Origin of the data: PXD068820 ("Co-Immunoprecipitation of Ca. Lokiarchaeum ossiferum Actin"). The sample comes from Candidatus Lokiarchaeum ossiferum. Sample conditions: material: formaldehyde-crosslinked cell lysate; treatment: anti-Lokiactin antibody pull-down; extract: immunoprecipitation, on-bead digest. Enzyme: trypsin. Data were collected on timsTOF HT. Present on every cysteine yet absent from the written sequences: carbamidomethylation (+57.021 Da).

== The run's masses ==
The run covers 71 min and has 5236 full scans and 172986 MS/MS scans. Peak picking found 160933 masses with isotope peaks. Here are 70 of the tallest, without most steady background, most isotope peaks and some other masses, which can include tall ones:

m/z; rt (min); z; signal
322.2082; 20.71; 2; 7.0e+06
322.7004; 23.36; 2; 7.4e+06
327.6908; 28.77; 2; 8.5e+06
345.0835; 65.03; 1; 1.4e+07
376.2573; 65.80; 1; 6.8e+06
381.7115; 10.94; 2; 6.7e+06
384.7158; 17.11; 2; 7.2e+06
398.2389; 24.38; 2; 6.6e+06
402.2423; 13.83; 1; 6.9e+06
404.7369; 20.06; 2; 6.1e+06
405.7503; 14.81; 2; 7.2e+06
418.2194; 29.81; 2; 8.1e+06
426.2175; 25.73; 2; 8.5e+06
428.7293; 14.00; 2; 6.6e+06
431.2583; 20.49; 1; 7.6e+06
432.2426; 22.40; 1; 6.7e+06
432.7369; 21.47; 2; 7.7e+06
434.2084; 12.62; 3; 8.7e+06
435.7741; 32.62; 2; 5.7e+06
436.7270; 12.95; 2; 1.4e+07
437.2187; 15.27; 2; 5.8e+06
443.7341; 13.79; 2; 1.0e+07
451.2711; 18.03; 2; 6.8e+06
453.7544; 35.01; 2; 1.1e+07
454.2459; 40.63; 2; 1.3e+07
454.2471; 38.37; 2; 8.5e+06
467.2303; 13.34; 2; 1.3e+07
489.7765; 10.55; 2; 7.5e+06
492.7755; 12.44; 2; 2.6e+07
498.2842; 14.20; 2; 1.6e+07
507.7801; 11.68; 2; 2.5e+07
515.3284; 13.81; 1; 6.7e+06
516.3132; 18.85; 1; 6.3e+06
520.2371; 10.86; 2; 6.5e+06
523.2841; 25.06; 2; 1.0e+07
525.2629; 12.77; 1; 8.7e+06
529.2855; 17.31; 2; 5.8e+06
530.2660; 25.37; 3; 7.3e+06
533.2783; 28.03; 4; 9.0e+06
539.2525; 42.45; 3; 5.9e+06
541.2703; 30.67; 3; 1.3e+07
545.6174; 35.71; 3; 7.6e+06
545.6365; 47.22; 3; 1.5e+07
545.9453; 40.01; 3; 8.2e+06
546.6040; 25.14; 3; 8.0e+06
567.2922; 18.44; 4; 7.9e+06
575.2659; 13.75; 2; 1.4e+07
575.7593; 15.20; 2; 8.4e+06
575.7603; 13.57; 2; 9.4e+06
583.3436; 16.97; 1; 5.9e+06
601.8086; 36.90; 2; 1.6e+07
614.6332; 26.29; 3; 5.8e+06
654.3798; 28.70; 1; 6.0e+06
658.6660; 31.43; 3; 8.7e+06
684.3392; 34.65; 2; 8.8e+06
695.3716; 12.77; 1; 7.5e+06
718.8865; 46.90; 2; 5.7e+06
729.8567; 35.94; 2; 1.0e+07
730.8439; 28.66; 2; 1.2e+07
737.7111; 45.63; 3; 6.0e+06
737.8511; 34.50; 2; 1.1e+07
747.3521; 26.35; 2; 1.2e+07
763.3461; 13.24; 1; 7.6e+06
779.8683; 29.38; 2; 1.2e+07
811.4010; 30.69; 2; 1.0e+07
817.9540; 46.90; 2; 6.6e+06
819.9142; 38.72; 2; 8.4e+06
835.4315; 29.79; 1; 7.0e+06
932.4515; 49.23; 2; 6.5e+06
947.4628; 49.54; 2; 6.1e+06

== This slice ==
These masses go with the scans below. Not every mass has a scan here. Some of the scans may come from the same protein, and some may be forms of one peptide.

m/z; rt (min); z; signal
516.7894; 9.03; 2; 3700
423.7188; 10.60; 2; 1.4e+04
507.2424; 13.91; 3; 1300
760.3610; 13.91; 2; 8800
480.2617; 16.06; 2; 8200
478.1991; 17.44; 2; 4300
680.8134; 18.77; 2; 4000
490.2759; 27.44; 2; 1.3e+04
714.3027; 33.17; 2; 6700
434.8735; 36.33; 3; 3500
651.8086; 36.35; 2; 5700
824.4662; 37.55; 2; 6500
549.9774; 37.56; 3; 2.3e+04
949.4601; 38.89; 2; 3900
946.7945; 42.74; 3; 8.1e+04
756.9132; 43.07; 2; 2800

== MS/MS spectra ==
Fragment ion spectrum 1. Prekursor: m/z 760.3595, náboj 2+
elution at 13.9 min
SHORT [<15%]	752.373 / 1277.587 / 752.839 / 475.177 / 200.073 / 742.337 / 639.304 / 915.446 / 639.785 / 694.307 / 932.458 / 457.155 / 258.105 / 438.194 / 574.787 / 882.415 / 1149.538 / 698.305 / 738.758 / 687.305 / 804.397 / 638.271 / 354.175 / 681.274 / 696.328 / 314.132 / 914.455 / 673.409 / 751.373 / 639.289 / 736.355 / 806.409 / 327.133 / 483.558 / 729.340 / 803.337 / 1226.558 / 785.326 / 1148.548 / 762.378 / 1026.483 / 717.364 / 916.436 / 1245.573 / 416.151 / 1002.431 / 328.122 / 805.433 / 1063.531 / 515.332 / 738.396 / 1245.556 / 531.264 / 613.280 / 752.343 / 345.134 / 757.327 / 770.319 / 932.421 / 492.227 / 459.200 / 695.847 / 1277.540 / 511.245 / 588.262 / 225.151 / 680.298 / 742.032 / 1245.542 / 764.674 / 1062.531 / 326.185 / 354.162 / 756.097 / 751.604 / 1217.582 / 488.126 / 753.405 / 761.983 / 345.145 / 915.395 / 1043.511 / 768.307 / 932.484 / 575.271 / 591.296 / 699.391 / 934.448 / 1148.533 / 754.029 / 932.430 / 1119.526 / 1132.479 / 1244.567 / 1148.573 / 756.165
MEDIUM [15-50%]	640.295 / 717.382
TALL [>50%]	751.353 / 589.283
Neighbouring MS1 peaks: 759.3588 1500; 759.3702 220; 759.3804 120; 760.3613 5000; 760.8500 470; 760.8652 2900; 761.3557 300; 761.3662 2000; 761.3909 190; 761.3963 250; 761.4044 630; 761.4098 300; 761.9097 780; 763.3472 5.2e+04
Identified fragments: 492.23 (y4); 589.28 (y5 +P); 717.38 (y6 +K); 804.40 (y7 +S); 932.46 (y8 +Q); 531.26 (y9^2 +E); 1148.55 (y10 +S); 1277.59 (y11 +E); 639.29 (y11^2); 695.85 (y12^2 +L); 459.20 (b4); 588.26 (b5 +E); 803.34 (b7 +QS); 1244.57 (b11); 687.31 (b12^2 +E); 914.46 (y8-H2O); 915.45 (y8-NH3); 1043.51 (y9-H2O); 354.16 (b3-H2O); 698.31 (b6-H2O); 785.33 (b7-H2O); 1226.56 (b11-H2O); 751.35 (precursor-H2O^2); 314.13 (internal PSE); 639.79 (y11^2 13C)
Proposed peptides:
  ELESEQSKPSEEK (99%)

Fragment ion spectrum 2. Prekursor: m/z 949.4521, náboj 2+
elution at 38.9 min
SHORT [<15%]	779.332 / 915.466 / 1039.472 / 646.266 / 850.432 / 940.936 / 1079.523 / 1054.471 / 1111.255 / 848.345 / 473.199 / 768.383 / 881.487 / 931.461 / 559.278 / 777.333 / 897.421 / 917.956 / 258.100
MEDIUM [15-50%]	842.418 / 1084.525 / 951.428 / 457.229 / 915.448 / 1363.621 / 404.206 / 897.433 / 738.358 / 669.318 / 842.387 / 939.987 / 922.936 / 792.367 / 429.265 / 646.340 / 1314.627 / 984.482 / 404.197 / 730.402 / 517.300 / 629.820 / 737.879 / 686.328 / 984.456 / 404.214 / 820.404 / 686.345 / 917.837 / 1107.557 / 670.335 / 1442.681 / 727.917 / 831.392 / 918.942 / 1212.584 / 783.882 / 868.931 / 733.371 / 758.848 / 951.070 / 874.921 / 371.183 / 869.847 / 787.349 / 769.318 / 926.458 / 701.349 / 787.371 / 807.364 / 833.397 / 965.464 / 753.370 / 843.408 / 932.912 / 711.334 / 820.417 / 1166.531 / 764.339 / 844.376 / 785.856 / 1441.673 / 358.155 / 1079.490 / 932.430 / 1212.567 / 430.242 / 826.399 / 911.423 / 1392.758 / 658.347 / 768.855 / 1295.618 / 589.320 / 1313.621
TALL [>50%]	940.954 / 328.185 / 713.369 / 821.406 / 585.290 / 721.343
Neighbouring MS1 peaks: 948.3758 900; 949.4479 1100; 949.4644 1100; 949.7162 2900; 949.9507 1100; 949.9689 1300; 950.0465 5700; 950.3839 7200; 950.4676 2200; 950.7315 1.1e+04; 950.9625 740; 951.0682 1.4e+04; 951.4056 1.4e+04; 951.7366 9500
Identified fragments: 404.21 (y3 +QEK); 517.30 (y4 +I); 646.34 (y5 +E); 733.37 (y6 +S); 820.40 (y7 +S); 1084.53 (y9 +TY); 1212.57 (y10 +Q); 1313.62 (y11 +T); 1441.67 (y12 +Q); 721.34 (y12^2); 785.86 (y13^2 +E); 842.42 (y14^2 +L); 328.19 (b3 +DVL); 457.23 (b4 +E); 585.29 (b5 +Q); 686.33 (b6 +T); 915.45 (b8 +QT); 965.46 (y8-H2O); 1295.62 (y11-H2O); 833.40 (y14-H2O^2); 669.32 (b6-NH3); 897.43 (b8-H2O); 1363.62 (b12-H2O); 940.94 (precursor-NH3^2); 1314.63 (y11 13C); 1442.68 (y12 13C)
Proposed peptides:
  DVLEQTQTYSSEIQEK (99%)

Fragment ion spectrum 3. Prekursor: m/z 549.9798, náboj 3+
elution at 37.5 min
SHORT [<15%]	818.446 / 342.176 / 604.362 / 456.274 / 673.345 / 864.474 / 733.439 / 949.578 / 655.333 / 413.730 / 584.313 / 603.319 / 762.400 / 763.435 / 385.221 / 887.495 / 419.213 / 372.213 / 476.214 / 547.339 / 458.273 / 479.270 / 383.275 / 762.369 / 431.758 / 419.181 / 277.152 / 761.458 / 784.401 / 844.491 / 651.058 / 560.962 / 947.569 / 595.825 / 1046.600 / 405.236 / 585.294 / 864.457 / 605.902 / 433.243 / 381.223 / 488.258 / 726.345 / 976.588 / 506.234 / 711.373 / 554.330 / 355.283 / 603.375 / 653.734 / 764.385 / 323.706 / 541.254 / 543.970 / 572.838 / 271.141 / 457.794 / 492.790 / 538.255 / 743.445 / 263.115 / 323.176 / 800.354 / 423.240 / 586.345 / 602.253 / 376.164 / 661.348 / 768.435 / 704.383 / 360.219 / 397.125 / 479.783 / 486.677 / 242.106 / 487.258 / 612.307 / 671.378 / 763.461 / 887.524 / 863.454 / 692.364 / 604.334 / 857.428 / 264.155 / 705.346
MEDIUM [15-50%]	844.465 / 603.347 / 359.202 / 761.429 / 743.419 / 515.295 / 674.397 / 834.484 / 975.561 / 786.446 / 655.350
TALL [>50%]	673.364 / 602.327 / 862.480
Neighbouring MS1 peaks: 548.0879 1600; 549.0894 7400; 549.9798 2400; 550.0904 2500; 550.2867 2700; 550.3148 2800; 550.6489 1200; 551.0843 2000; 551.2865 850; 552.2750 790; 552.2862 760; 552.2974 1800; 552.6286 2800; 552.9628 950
Identified fragments: 359.20 (y3 +PSR); 458.27 (y4 +V); 515.30 (y5 +G); 602.33 (y6 +S); 673.36 (y7 +A); 786.45 (y8 +L); 887.50 (y9 +T); 674.40 (b6); 761.43 (b7 +S); 381.22 (b7^2); 862.48 (b8 +T); 975.56 (b9 +L); 1046.60 (b10 +A); 595.83 (b12^2 +SG); 342.18 (y3-NH3); 584.31 (y6-H2O); 585.29 (y6-NH3); 655.35 (y7-H2O); 768.44 (y8-H2O); 743.42 (b7-H2O); 372.21 (b7-H2O^2); 844.47 (b8-H2O); 733.44 (a7); 834.48 (a8); 947.57 (a9); 543.97 (precursor-H2O^3); 277.15 (internal IY)
Proposed peptides:
  GLIYRASTLASGVPSR (99%)

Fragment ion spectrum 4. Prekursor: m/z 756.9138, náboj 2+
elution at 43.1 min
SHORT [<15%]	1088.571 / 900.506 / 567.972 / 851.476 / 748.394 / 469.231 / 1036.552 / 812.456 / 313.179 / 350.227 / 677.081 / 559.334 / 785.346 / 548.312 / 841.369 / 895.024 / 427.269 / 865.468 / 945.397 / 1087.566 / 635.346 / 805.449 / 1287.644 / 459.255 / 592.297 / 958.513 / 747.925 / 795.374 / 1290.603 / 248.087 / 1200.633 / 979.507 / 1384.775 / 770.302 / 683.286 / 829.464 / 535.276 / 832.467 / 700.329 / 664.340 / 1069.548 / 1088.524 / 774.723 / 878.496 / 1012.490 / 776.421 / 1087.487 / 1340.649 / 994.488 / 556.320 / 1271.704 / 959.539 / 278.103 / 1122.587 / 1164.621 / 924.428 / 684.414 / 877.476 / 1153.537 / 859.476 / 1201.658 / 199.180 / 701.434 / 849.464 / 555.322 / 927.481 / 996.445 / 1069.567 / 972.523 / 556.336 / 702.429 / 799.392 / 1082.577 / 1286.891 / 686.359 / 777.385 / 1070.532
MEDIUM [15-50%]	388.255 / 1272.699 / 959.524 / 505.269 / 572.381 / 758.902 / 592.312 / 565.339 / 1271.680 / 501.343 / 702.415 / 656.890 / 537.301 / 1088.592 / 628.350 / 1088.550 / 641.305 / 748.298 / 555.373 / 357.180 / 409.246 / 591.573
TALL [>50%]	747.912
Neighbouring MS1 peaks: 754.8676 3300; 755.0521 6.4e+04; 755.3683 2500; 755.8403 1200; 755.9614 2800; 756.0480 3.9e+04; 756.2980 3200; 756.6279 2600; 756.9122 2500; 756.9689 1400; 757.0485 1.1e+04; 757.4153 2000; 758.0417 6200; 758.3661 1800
Identified fragments: 388.26 (y3 +LQK); 501.34 (y4 +L); 572.38 (y5 +A); 829.46 (y7 +QE); 958.51 (y8 +E); 1087.57 (y9 +E); 1200.63 (y10 +L); 1271.68 (y11 +A); 1384.78 (y12 +L); 555.32 (b5); 1012.49 (b9); 812.46 (y7-NH3); 1069.55 (y9-H2O); 1070.53 (y9-NH3); 535.28 (y9-H2O^2); 592.31 (y10-NH3^2); 409.25 (b4-NH3); 537.30 (b5-H2O); 795.37 (b7-NH3); 924.43 (b8-NH3); 994.49 (b9-H2O); 747.91 (precursor-H2O^2); 748.39 (precursor-NH3^2); 1088.57 (y9 13C)
Proposed peptides:
  QLALEEQEALLQK (99%)

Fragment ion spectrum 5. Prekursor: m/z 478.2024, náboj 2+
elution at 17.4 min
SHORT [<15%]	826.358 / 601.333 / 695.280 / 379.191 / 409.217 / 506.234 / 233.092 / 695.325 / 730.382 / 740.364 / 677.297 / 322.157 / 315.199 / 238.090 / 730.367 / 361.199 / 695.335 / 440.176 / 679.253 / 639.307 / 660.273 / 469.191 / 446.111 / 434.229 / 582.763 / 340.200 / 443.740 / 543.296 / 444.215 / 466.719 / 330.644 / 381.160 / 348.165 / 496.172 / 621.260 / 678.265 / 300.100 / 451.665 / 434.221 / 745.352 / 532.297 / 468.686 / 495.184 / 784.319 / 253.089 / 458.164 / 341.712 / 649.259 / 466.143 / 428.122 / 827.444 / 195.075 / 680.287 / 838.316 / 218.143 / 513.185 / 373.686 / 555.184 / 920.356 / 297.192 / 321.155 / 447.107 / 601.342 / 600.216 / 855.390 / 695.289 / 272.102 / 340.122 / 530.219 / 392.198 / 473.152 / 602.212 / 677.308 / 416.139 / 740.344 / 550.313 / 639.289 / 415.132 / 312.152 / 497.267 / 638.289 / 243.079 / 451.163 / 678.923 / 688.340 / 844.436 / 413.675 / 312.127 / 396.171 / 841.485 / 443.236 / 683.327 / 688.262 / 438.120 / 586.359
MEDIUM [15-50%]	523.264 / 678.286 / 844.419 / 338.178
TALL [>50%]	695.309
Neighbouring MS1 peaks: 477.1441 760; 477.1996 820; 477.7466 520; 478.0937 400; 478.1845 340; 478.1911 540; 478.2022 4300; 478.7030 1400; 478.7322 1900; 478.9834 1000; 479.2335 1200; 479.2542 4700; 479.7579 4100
Identified fragments: 338.18 (y2 +YR); 409.22 (y3 +A); 523.26 (y4 +N); 638.29 (y5 +D); 695.31 (y6 +G); 348.17 (y6^2); 826.36 (y7 +M); 413.68 (y7^2); 321.16 (y2-NH3); 392.20 (y3-NH3); 506.23 (y4-NH3); 621.26 (y5-NH3); 677.30 (y6-H2O); 678.29 (y6-NH3); 243.08 (b2-H2O); 300.10 (b3-H2O); 415.13 (b4-H2O); 600.22 (b6-H2O); 233.09 (a2); 469.19 (precursor-H2O^2)
Proposed peptides:
  EMGDNAYR (99%)

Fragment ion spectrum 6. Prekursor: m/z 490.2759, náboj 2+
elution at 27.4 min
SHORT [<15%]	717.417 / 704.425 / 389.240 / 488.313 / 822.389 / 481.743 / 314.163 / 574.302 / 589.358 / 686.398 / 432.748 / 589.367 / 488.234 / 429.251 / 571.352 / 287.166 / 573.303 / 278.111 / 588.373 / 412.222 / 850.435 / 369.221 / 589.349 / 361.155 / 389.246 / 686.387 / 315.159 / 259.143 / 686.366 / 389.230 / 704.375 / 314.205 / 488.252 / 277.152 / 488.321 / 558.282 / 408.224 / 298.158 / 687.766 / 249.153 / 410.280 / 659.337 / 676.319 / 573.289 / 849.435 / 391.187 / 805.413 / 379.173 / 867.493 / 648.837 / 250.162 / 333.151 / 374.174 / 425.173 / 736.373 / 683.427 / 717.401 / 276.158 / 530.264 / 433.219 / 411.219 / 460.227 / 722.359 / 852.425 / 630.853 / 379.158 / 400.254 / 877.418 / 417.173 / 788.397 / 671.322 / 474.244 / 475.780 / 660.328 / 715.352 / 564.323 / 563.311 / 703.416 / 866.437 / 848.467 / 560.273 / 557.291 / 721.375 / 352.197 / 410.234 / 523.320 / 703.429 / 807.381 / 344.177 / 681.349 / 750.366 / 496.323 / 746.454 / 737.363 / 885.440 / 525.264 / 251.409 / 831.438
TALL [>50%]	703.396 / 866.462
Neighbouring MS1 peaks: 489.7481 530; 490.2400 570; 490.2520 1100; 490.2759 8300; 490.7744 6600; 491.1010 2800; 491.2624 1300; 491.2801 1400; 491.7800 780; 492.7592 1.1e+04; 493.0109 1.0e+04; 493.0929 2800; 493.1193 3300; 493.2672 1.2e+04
Identified fragments: 276.16 (y2 +EK); 389.24 (y3 +I); 488.31 (y4 +V); 589.36 (y5 +T); 703.40 (y6 +N); 352.20 (y6^2); 866.46 (y7 +Y); 277.15 (b2 +IY); 571.35 (y5-H2O); 686.37 (y6-NH3); 848.47 (y7-H2O); 849.44 (y7-NH3); 259.14 (b2-H2O); 374.17 (b3-NH3); 474.24 (b4-H2O); 573.30 (b5-H2O); 686.39 (b6-H2O); 314.21 (internal TVI)
Proposed peptides:
  IYNTVIEK (99%)

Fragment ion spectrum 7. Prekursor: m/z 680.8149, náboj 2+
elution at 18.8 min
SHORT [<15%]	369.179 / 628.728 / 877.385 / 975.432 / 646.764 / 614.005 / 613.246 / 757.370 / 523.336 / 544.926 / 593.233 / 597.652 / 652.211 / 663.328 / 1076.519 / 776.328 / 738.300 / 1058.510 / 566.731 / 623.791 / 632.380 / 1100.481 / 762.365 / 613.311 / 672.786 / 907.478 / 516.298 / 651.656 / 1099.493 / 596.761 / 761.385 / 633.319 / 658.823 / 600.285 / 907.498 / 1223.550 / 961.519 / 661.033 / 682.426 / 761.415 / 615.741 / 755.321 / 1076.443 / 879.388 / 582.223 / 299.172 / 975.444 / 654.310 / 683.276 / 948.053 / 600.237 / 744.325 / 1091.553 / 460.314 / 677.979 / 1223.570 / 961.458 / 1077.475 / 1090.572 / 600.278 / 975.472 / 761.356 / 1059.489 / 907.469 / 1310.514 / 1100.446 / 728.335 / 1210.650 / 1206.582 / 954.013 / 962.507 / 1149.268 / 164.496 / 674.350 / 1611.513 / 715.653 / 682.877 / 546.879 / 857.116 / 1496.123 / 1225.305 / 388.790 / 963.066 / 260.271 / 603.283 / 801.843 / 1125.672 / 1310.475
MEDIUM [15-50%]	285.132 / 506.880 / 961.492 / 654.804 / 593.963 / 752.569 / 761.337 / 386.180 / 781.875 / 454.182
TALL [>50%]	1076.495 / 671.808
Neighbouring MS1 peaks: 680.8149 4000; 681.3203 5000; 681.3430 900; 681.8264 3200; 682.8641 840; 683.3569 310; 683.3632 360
Identified fragments: 761.36 (y6); 975.44 (y8 +VD); 1076.50 (y9 +T); 1223.57 (y10 +F); 285.13 (b2 +HF); 386.18 (b3 +T); 600.28 (b5 +VD); 728.34 (b6 +Q); 1099.49 (b9 +NQE); 744.33 (y6-NH3); 1059.49 (y9-NH3); 603.28 (y10-H2O^2); 671.81 (precursor-H2O^2)
Proposed peptides:
  HFTVDQNQESR (99%)

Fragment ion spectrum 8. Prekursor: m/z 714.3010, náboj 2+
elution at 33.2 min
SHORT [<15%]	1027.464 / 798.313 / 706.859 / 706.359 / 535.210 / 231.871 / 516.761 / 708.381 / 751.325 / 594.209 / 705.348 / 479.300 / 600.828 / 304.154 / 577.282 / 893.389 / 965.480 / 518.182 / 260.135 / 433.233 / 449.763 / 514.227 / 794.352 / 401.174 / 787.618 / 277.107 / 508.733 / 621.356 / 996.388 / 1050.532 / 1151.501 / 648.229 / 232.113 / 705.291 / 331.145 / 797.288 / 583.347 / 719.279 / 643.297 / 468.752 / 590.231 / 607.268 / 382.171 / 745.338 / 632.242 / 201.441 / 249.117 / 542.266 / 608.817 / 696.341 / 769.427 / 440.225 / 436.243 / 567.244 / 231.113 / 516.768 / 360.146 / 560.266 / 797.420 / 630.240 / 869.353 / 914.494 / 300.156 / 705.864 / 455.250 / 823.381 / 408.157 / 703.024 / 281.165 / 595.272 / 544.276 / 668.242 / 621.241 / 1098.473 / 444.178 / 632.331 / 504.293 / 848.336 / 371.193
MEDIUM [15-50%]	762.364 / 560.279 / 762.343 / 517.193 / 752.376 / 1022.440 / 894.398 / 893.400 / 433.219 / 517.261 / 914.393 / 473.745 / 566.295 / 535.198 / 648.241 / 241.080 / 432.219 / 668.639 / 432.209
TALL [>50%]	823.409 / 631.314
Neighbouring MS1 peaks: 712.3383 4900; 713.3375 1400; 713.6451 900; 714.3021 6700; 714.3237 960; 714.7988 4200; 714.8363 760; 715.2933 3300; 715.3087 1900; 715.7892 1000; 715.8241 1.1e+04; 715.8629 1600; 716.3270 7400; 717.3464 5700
Identified fragments: 432.22 (y3 +QER); 560.28 (y4 +Q); 631.31 (y5 +A); 762.36 (y6 +M); 893.40 (y7 +M); 1022.44 (y8 +E); 1151.50 (y9 +E); 535.20 (b4); 797.29 (b6 +MM); 996.39 (b8 +AQ); 542.27 (y4-H2O); 745.34 (y6-NH3); 567.24 (y9-H2O^2); 517.19 (b4-H2O); 648.23 (b5-H2O); 705.29 (precursor-H2O^2); 331.15 (internal MAQ); 894.40 (y7 13C)
Proposed peptides:
  EFEEMMAQQER (99%)

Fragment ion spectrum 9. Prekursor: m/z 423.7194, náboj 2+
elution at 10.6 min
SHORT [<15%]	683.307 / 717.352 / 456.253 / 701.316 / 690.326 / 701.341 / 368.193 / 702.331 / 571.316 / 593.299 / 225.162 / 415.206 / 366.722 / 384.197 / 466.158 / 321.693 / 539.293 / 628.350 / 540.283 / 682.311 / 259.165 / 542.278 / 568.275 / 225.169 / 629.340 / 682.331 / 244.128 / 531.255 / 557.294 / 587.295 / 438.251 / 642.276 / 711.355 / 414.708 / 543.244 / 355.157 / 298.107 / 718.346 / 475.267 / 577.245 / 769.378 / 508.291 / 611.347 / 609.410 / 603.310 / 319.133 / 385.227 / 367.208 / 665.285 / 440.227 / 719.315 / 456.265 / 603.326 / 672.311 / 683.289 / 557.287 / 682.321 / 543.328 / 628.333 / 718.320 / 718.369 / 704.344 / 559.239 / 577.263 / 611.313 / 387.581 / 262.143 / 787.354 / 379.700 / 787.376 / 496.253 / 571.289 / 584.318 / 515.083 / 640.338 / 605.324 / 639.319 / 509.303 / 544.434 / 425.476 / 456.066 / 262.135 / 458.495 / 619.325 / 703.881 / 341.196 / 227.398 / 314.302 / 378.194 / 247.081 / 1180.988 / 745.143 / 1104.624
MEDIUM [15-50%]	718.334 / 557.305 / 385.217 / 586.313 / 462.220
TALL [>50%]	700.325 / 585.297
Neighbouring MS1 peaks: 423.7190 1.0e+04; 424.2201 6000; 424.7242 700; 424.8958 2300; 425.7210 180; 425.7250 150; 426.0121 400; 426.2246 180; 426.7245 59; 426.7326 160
Identified fragments: 262.14 (y2 +DK); 462.22 (y4 +AE); 577.25 (y5 +D); 690.33 (y6 +I); 385.22 (b3 +RID); 456.25 (b4 +A); 585.30 (b5 +E); 700.33 (b6 +D); 244.13 (y2-H2O); 559.24 (y5-H2O); 672.31 (y6-H2O); 367.21 (b3-H2O); 368.19 (b3-NH3); 438.25 (b4-H2O); 568.28 (b5-NH3); 682.31 (b6-H2O); 683.31 (b6-NH3); 557.31 (a5); 414.71 (precursor-H2O^2); 415.21 (precursor-NH3^2)
Proposed peptides:
  RIDAEDK (99%)

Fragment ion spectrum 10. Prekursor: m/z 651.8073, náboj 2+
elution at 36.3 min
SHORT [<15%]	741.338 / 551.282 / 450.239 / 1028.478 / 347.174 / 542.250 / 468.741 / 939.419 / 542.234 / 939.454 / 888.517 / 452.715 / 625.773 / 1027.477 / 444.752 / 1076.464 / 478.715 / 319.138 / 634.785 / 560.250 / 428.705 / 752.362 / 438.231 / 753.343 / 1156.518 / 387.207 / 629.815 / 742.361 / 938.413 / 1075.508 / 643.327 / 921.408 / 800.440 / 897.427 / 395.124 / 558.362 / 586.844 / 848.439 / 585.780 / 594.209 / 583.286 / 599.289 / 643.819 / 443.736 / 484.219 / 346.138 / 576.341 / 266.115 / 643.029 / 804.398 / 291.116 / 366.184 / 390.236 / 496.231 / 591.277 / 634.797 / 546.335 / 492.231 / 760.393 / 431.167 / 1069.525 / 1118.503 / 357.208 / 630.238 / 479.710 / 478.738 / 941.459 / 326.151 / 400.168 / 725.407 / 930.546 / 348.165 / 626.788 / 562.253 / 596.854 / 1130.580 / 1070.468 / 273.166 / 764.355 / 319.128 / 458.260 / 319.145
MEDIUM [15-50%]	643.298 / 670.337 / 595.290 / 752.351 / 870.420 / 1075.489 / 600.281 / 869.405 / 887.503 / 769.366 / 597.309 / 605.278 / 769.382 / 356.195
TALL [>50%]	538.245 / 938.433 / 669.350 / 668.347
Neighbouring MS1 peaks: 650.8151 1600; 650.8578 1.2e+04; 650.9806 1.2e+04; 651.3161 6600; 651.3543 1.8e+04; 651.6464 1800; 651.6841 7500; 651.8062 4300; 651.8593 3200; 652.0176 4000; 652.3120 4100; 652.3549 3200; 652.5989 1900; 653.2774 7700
Identified fragments: 605.28 (y5); 752.35 (y6 +F); 938.43 (y7 +W); 1075.49 (y8 +H); 538.25 (y8^2); 551.28 (b4); 769.38 (b6 +FA); 1027.48 (b8 +EE); 1156.52 (b9 +E); 921.41 (y7-NH3); 585.78 (y9-H2O^2); 348.17 (b3-NH3); 643.30 (precursor-NH3^2); 1028.48 (b8 13C)
Proposed peptides:
  NIHWFAEEEK (99%)

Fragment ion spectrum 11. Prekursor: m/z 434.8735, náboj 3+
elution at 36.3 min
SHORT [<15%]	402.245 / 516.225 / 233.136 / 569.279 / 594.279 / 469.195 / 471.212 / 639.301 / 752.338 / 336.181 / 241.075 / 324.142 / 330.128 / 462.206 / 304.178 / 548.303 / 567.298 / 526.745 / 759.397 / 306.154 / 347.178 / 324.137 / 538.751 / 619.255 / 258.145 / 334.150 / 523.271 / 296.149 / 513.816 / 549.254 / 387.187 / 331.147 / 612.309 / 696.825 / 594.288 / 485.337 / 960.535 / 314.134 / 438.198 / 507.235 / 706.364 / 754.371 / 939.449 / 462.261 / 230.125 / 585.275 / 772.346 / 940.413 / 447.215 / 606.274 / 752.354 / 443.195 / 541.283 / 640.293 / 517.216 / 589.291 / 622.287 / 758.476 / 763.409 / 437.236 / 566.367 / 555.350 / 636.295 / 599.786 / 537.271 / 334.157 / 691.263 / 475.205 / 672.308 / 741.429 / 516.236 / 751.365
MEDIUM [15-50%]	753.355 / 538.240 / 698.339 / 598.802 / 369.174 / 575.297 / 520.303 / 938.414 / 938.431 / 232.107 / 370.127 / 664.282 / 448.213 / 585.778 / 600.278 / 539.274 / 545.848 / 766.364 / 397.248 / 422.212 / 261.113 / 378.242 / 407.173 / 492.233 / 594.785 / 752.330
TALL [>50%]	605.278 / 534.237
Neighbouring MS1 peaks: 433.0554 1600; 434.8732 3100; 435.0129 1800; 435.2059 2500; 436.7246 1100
Same neutral mass as scan 10, in a different charge state and at about the same time. The peaks in common include scan 10's y5, y6, y7 and y8^2.
Identified fragments: 534.24 (y4); 605.28 (y5 +A); 752.35 (y6 +F); 938.43 (y7 +W); 538.24 (y8^2 +H); 594.79 (y9^2 +I); 698.34 (b5); 258.15 (y2-H2O); 387.19 (y3-H2O); 516.23 (y4-H2O); 517.22 (y4-NH3); 585.78 (y9-H2O^2); 347.18 (b3-H2O); 751.37 (b6-H2O); 330.13 (internal AEE); 471.21 (internal HWF)
Proposed peptides:
  NIHWFAEEEK (99%)

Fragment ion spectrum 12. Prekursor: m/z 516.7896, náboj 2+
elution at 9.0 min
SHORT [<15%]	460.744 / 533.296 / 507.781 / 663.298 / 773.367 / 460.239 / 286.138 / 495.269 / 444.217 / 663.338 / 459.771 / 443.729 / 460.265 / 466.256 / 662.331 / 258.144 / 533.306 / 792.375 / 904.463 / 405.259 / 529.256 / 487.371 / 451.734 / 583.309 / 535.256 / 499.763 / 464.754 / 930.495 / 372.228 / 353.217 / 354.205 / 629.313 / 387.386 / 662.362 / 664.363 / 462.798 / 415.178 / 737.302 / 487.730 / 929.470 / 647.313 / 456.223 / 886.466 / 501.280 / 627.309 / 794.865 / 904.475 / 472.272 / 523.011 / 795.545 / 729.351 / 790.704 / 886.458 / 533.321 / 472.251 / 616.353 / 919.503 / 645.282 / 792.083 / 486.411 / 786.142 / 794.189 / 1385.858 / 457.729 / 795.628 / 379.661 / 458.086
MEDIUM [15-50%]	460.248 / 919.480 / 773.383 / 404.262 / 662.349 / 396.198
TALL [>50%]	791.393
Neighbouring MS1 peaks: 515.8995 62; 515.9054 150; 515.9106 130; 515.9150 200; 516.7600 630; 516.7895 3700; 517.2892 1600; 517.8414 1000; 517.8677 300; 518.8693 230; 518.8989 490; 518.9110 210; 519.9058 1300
Identified fragments: 404.26 (y3 +TRK); 533.31 (y4 +E); 662.35 (y5 +E); 791.39 (y6 +E); 396.20 (y6^2); 919.48 (y7 +K); 460.25 (y7^2); 629.31 (b5); 886.47 (b7 +TR); 443.73 (b7^2); 773.38 (y6-H2O); 451.73 (y7-NH3^2); 353.22 (b3-H2O); 354.21 (b3-NH3); 507.78 (precursor-H2O^2); 258.14 (internal KE)
Proposed peptides:
  LKEEETRK (95%)

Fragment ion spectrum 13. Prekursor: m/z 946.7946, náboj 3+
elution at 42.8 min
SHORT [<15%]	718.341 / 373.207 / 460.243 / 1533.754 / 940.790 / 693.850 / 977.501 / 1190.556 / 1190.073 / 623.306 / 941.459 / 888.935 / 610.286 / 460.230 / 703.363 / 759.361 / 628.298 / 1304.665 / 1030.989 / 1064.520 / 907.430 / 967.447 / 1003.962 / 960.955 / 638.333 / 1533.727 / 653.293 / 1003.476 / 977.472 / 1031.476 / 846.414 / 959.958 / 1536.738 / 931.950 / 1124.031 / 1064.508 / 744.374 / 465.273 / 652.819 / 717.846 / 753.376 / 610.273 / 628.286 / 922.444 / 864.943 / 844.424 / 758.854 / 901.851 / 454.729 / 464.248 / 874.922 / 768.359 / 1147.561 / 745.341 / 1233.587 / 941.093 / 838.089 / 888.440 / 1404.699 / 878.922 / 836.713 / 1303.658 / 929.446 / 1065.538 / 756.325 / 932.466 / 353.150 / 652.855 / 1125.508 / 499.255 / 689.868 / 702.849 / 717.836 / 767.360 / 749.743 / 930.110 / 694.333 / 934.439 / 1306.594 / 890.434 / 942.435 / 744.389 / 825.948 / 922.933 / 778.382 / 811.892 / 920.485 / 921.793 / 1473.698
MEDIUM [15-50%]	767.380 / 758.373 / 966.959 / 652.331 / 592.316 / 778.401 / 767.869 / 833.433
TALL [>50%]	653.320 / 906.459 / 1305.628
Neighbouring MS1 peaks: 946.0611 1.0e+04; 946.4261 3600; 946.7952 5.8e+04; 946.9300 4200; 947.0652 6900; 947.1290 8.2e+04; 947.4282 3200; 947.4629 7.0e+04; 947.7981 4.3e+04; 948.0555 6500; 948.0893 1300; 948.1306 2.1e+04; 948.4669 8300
Identified fragments: -
Proposed peptides: unassigned

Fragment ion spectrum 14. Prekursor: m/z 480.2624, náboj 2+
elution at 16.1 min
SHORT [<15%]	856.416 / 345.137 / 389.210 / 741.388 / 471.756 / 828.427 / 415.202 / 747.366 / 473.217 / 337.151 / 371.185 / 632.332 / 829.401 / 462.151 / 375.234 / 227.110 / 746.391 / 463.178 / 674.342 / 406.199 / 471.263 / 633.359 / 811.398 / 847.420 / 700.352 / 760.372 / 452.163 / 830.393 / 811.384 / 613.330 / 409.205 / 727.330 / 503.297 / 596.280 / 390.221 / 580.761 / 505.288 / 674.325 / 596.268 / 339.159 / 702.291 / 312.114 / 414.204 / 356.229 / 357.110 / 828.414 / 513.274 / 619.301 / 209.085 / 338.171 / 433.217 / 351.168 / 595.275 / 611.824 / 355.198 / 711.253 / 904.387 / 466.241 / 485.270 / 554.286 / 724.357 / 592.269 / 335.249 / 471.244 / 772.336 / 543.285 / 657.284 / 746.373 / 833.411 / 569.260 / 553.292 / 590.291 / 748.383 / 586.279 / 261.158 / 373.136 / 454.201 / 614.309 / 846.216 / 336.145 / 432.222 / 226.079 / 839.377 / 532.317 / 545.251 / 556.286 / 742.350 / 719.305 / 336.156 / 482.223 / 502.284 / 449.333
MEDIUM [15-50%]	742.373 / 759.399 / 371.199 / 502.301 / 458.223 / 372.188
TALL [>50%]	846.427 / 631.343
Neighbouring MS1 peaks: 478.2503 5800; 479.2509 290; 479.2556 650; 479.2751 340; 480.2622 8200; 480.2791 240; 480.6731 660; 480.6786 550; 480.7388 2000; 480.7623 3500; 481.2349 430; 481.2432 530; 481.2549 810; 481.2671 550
Identified fragments: 261.16 (y2 +NK); 389.21 (y3 +Q); 502.30 (y4 +I); 631.34 (y5 +E); 759.40 (y6 +Q); 846.43 (y7 +S); 458.22 (b4); 372.19 (y3-NH3); 485.27 (y4-NH3); 613.33 (y5-H2O); 614.31 (y5-NH3); 741.39 (y6-H2O); 742.37 (y6-NH3); 371.20 (y6-H2O^2); 828.43 (y7-H2O); 829.40 (y7-NH3); 415.20 (y7-NH3^2); 553.29 (b5-H2O); 554.29 (b5-NH3); 471.26 (precursor-H2O^2); 471.76 (precursor-NH3^2)
Proposed peptides:
  LSQEIQNK (99%)

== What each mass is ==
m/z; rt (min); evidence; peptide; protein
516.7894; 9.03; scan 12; LKEEETRK; Tetratricopeptide repeat protein (A0ABY6HYW2)
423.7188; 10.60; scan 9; RIDAEDK; Tetratricopeptide repeat protein (A0ABY6HYW2)
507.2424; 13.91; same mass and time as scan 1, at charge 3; ELESEQSKPSEEK; Tetratricopeptide repeat protein (A0ABY6HYW2)
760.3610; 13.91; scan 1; ELESEQSKPSEEK; Tetratricopeptide repeat protein (A0ABY6HYW2)
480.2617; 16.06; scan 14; LSQEIQNK; Tetratricopeptide repeat protein (A0ABY6HYW2)
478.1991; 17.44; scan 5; EMGDNAYR; Tetratricopeptide repeat protein (A0ABY6HYW2)
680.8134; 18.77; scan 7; HFTVDQNQESR; Gelsolin-like domain-containing protein (A0ABY6HTX3)
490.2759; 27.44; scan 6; IYNTVIEK; Tetratricopeptide repeat protein (A0ABY6HYW2)
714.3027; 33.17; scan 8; EFEEMMAQQER; Tetratricopeptide repeat protein (A0ABY6HYW2)
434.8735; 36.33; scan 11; NIHWFAEEEK; Tetratricopeptide repeat protein (A0ABY6HYW2)
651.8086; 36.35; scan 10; NIHWFAEEEK; Tetratricopeptide repeat protein (A0ABY6HYW2)
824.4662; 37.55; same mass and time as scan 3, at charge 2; GLIYRASTLASGVPSR; -
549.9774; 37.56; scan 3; GLIYRASTLASGVPSR; -
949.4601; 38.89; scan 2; DVLEQTQTYSSEIQEK; Gelsolin-like domain-containing protein (A0ABY6HTX3)
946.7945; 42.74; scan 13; unassigned; -
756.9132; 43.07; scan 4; QLALEEQEALLQK; Gelsolin-like domain-containing protein (A0ABY6HTX3)

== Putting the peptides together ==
- Scans 1, 5, 6, 8, 9, 10, 11, 12 and 14: 8 peptides of Tetratricopeptide repeat protein (NEF87_004034, A0ABY6HYW2). These scans cover residues 1673-1682, 1724-1731, 1733-1747, 1816-1823, 1986-1996, 2021-2028 and 2160-2172 of its 2274 residues.
- Scans 2, 4 and 7: 3 peptides of Gelsolin-like domain-containing protein (NEF87_003151, A0ABY6HTX3). These scans cover residues 80-90, 365-380 and 515-527 of its 847 residues.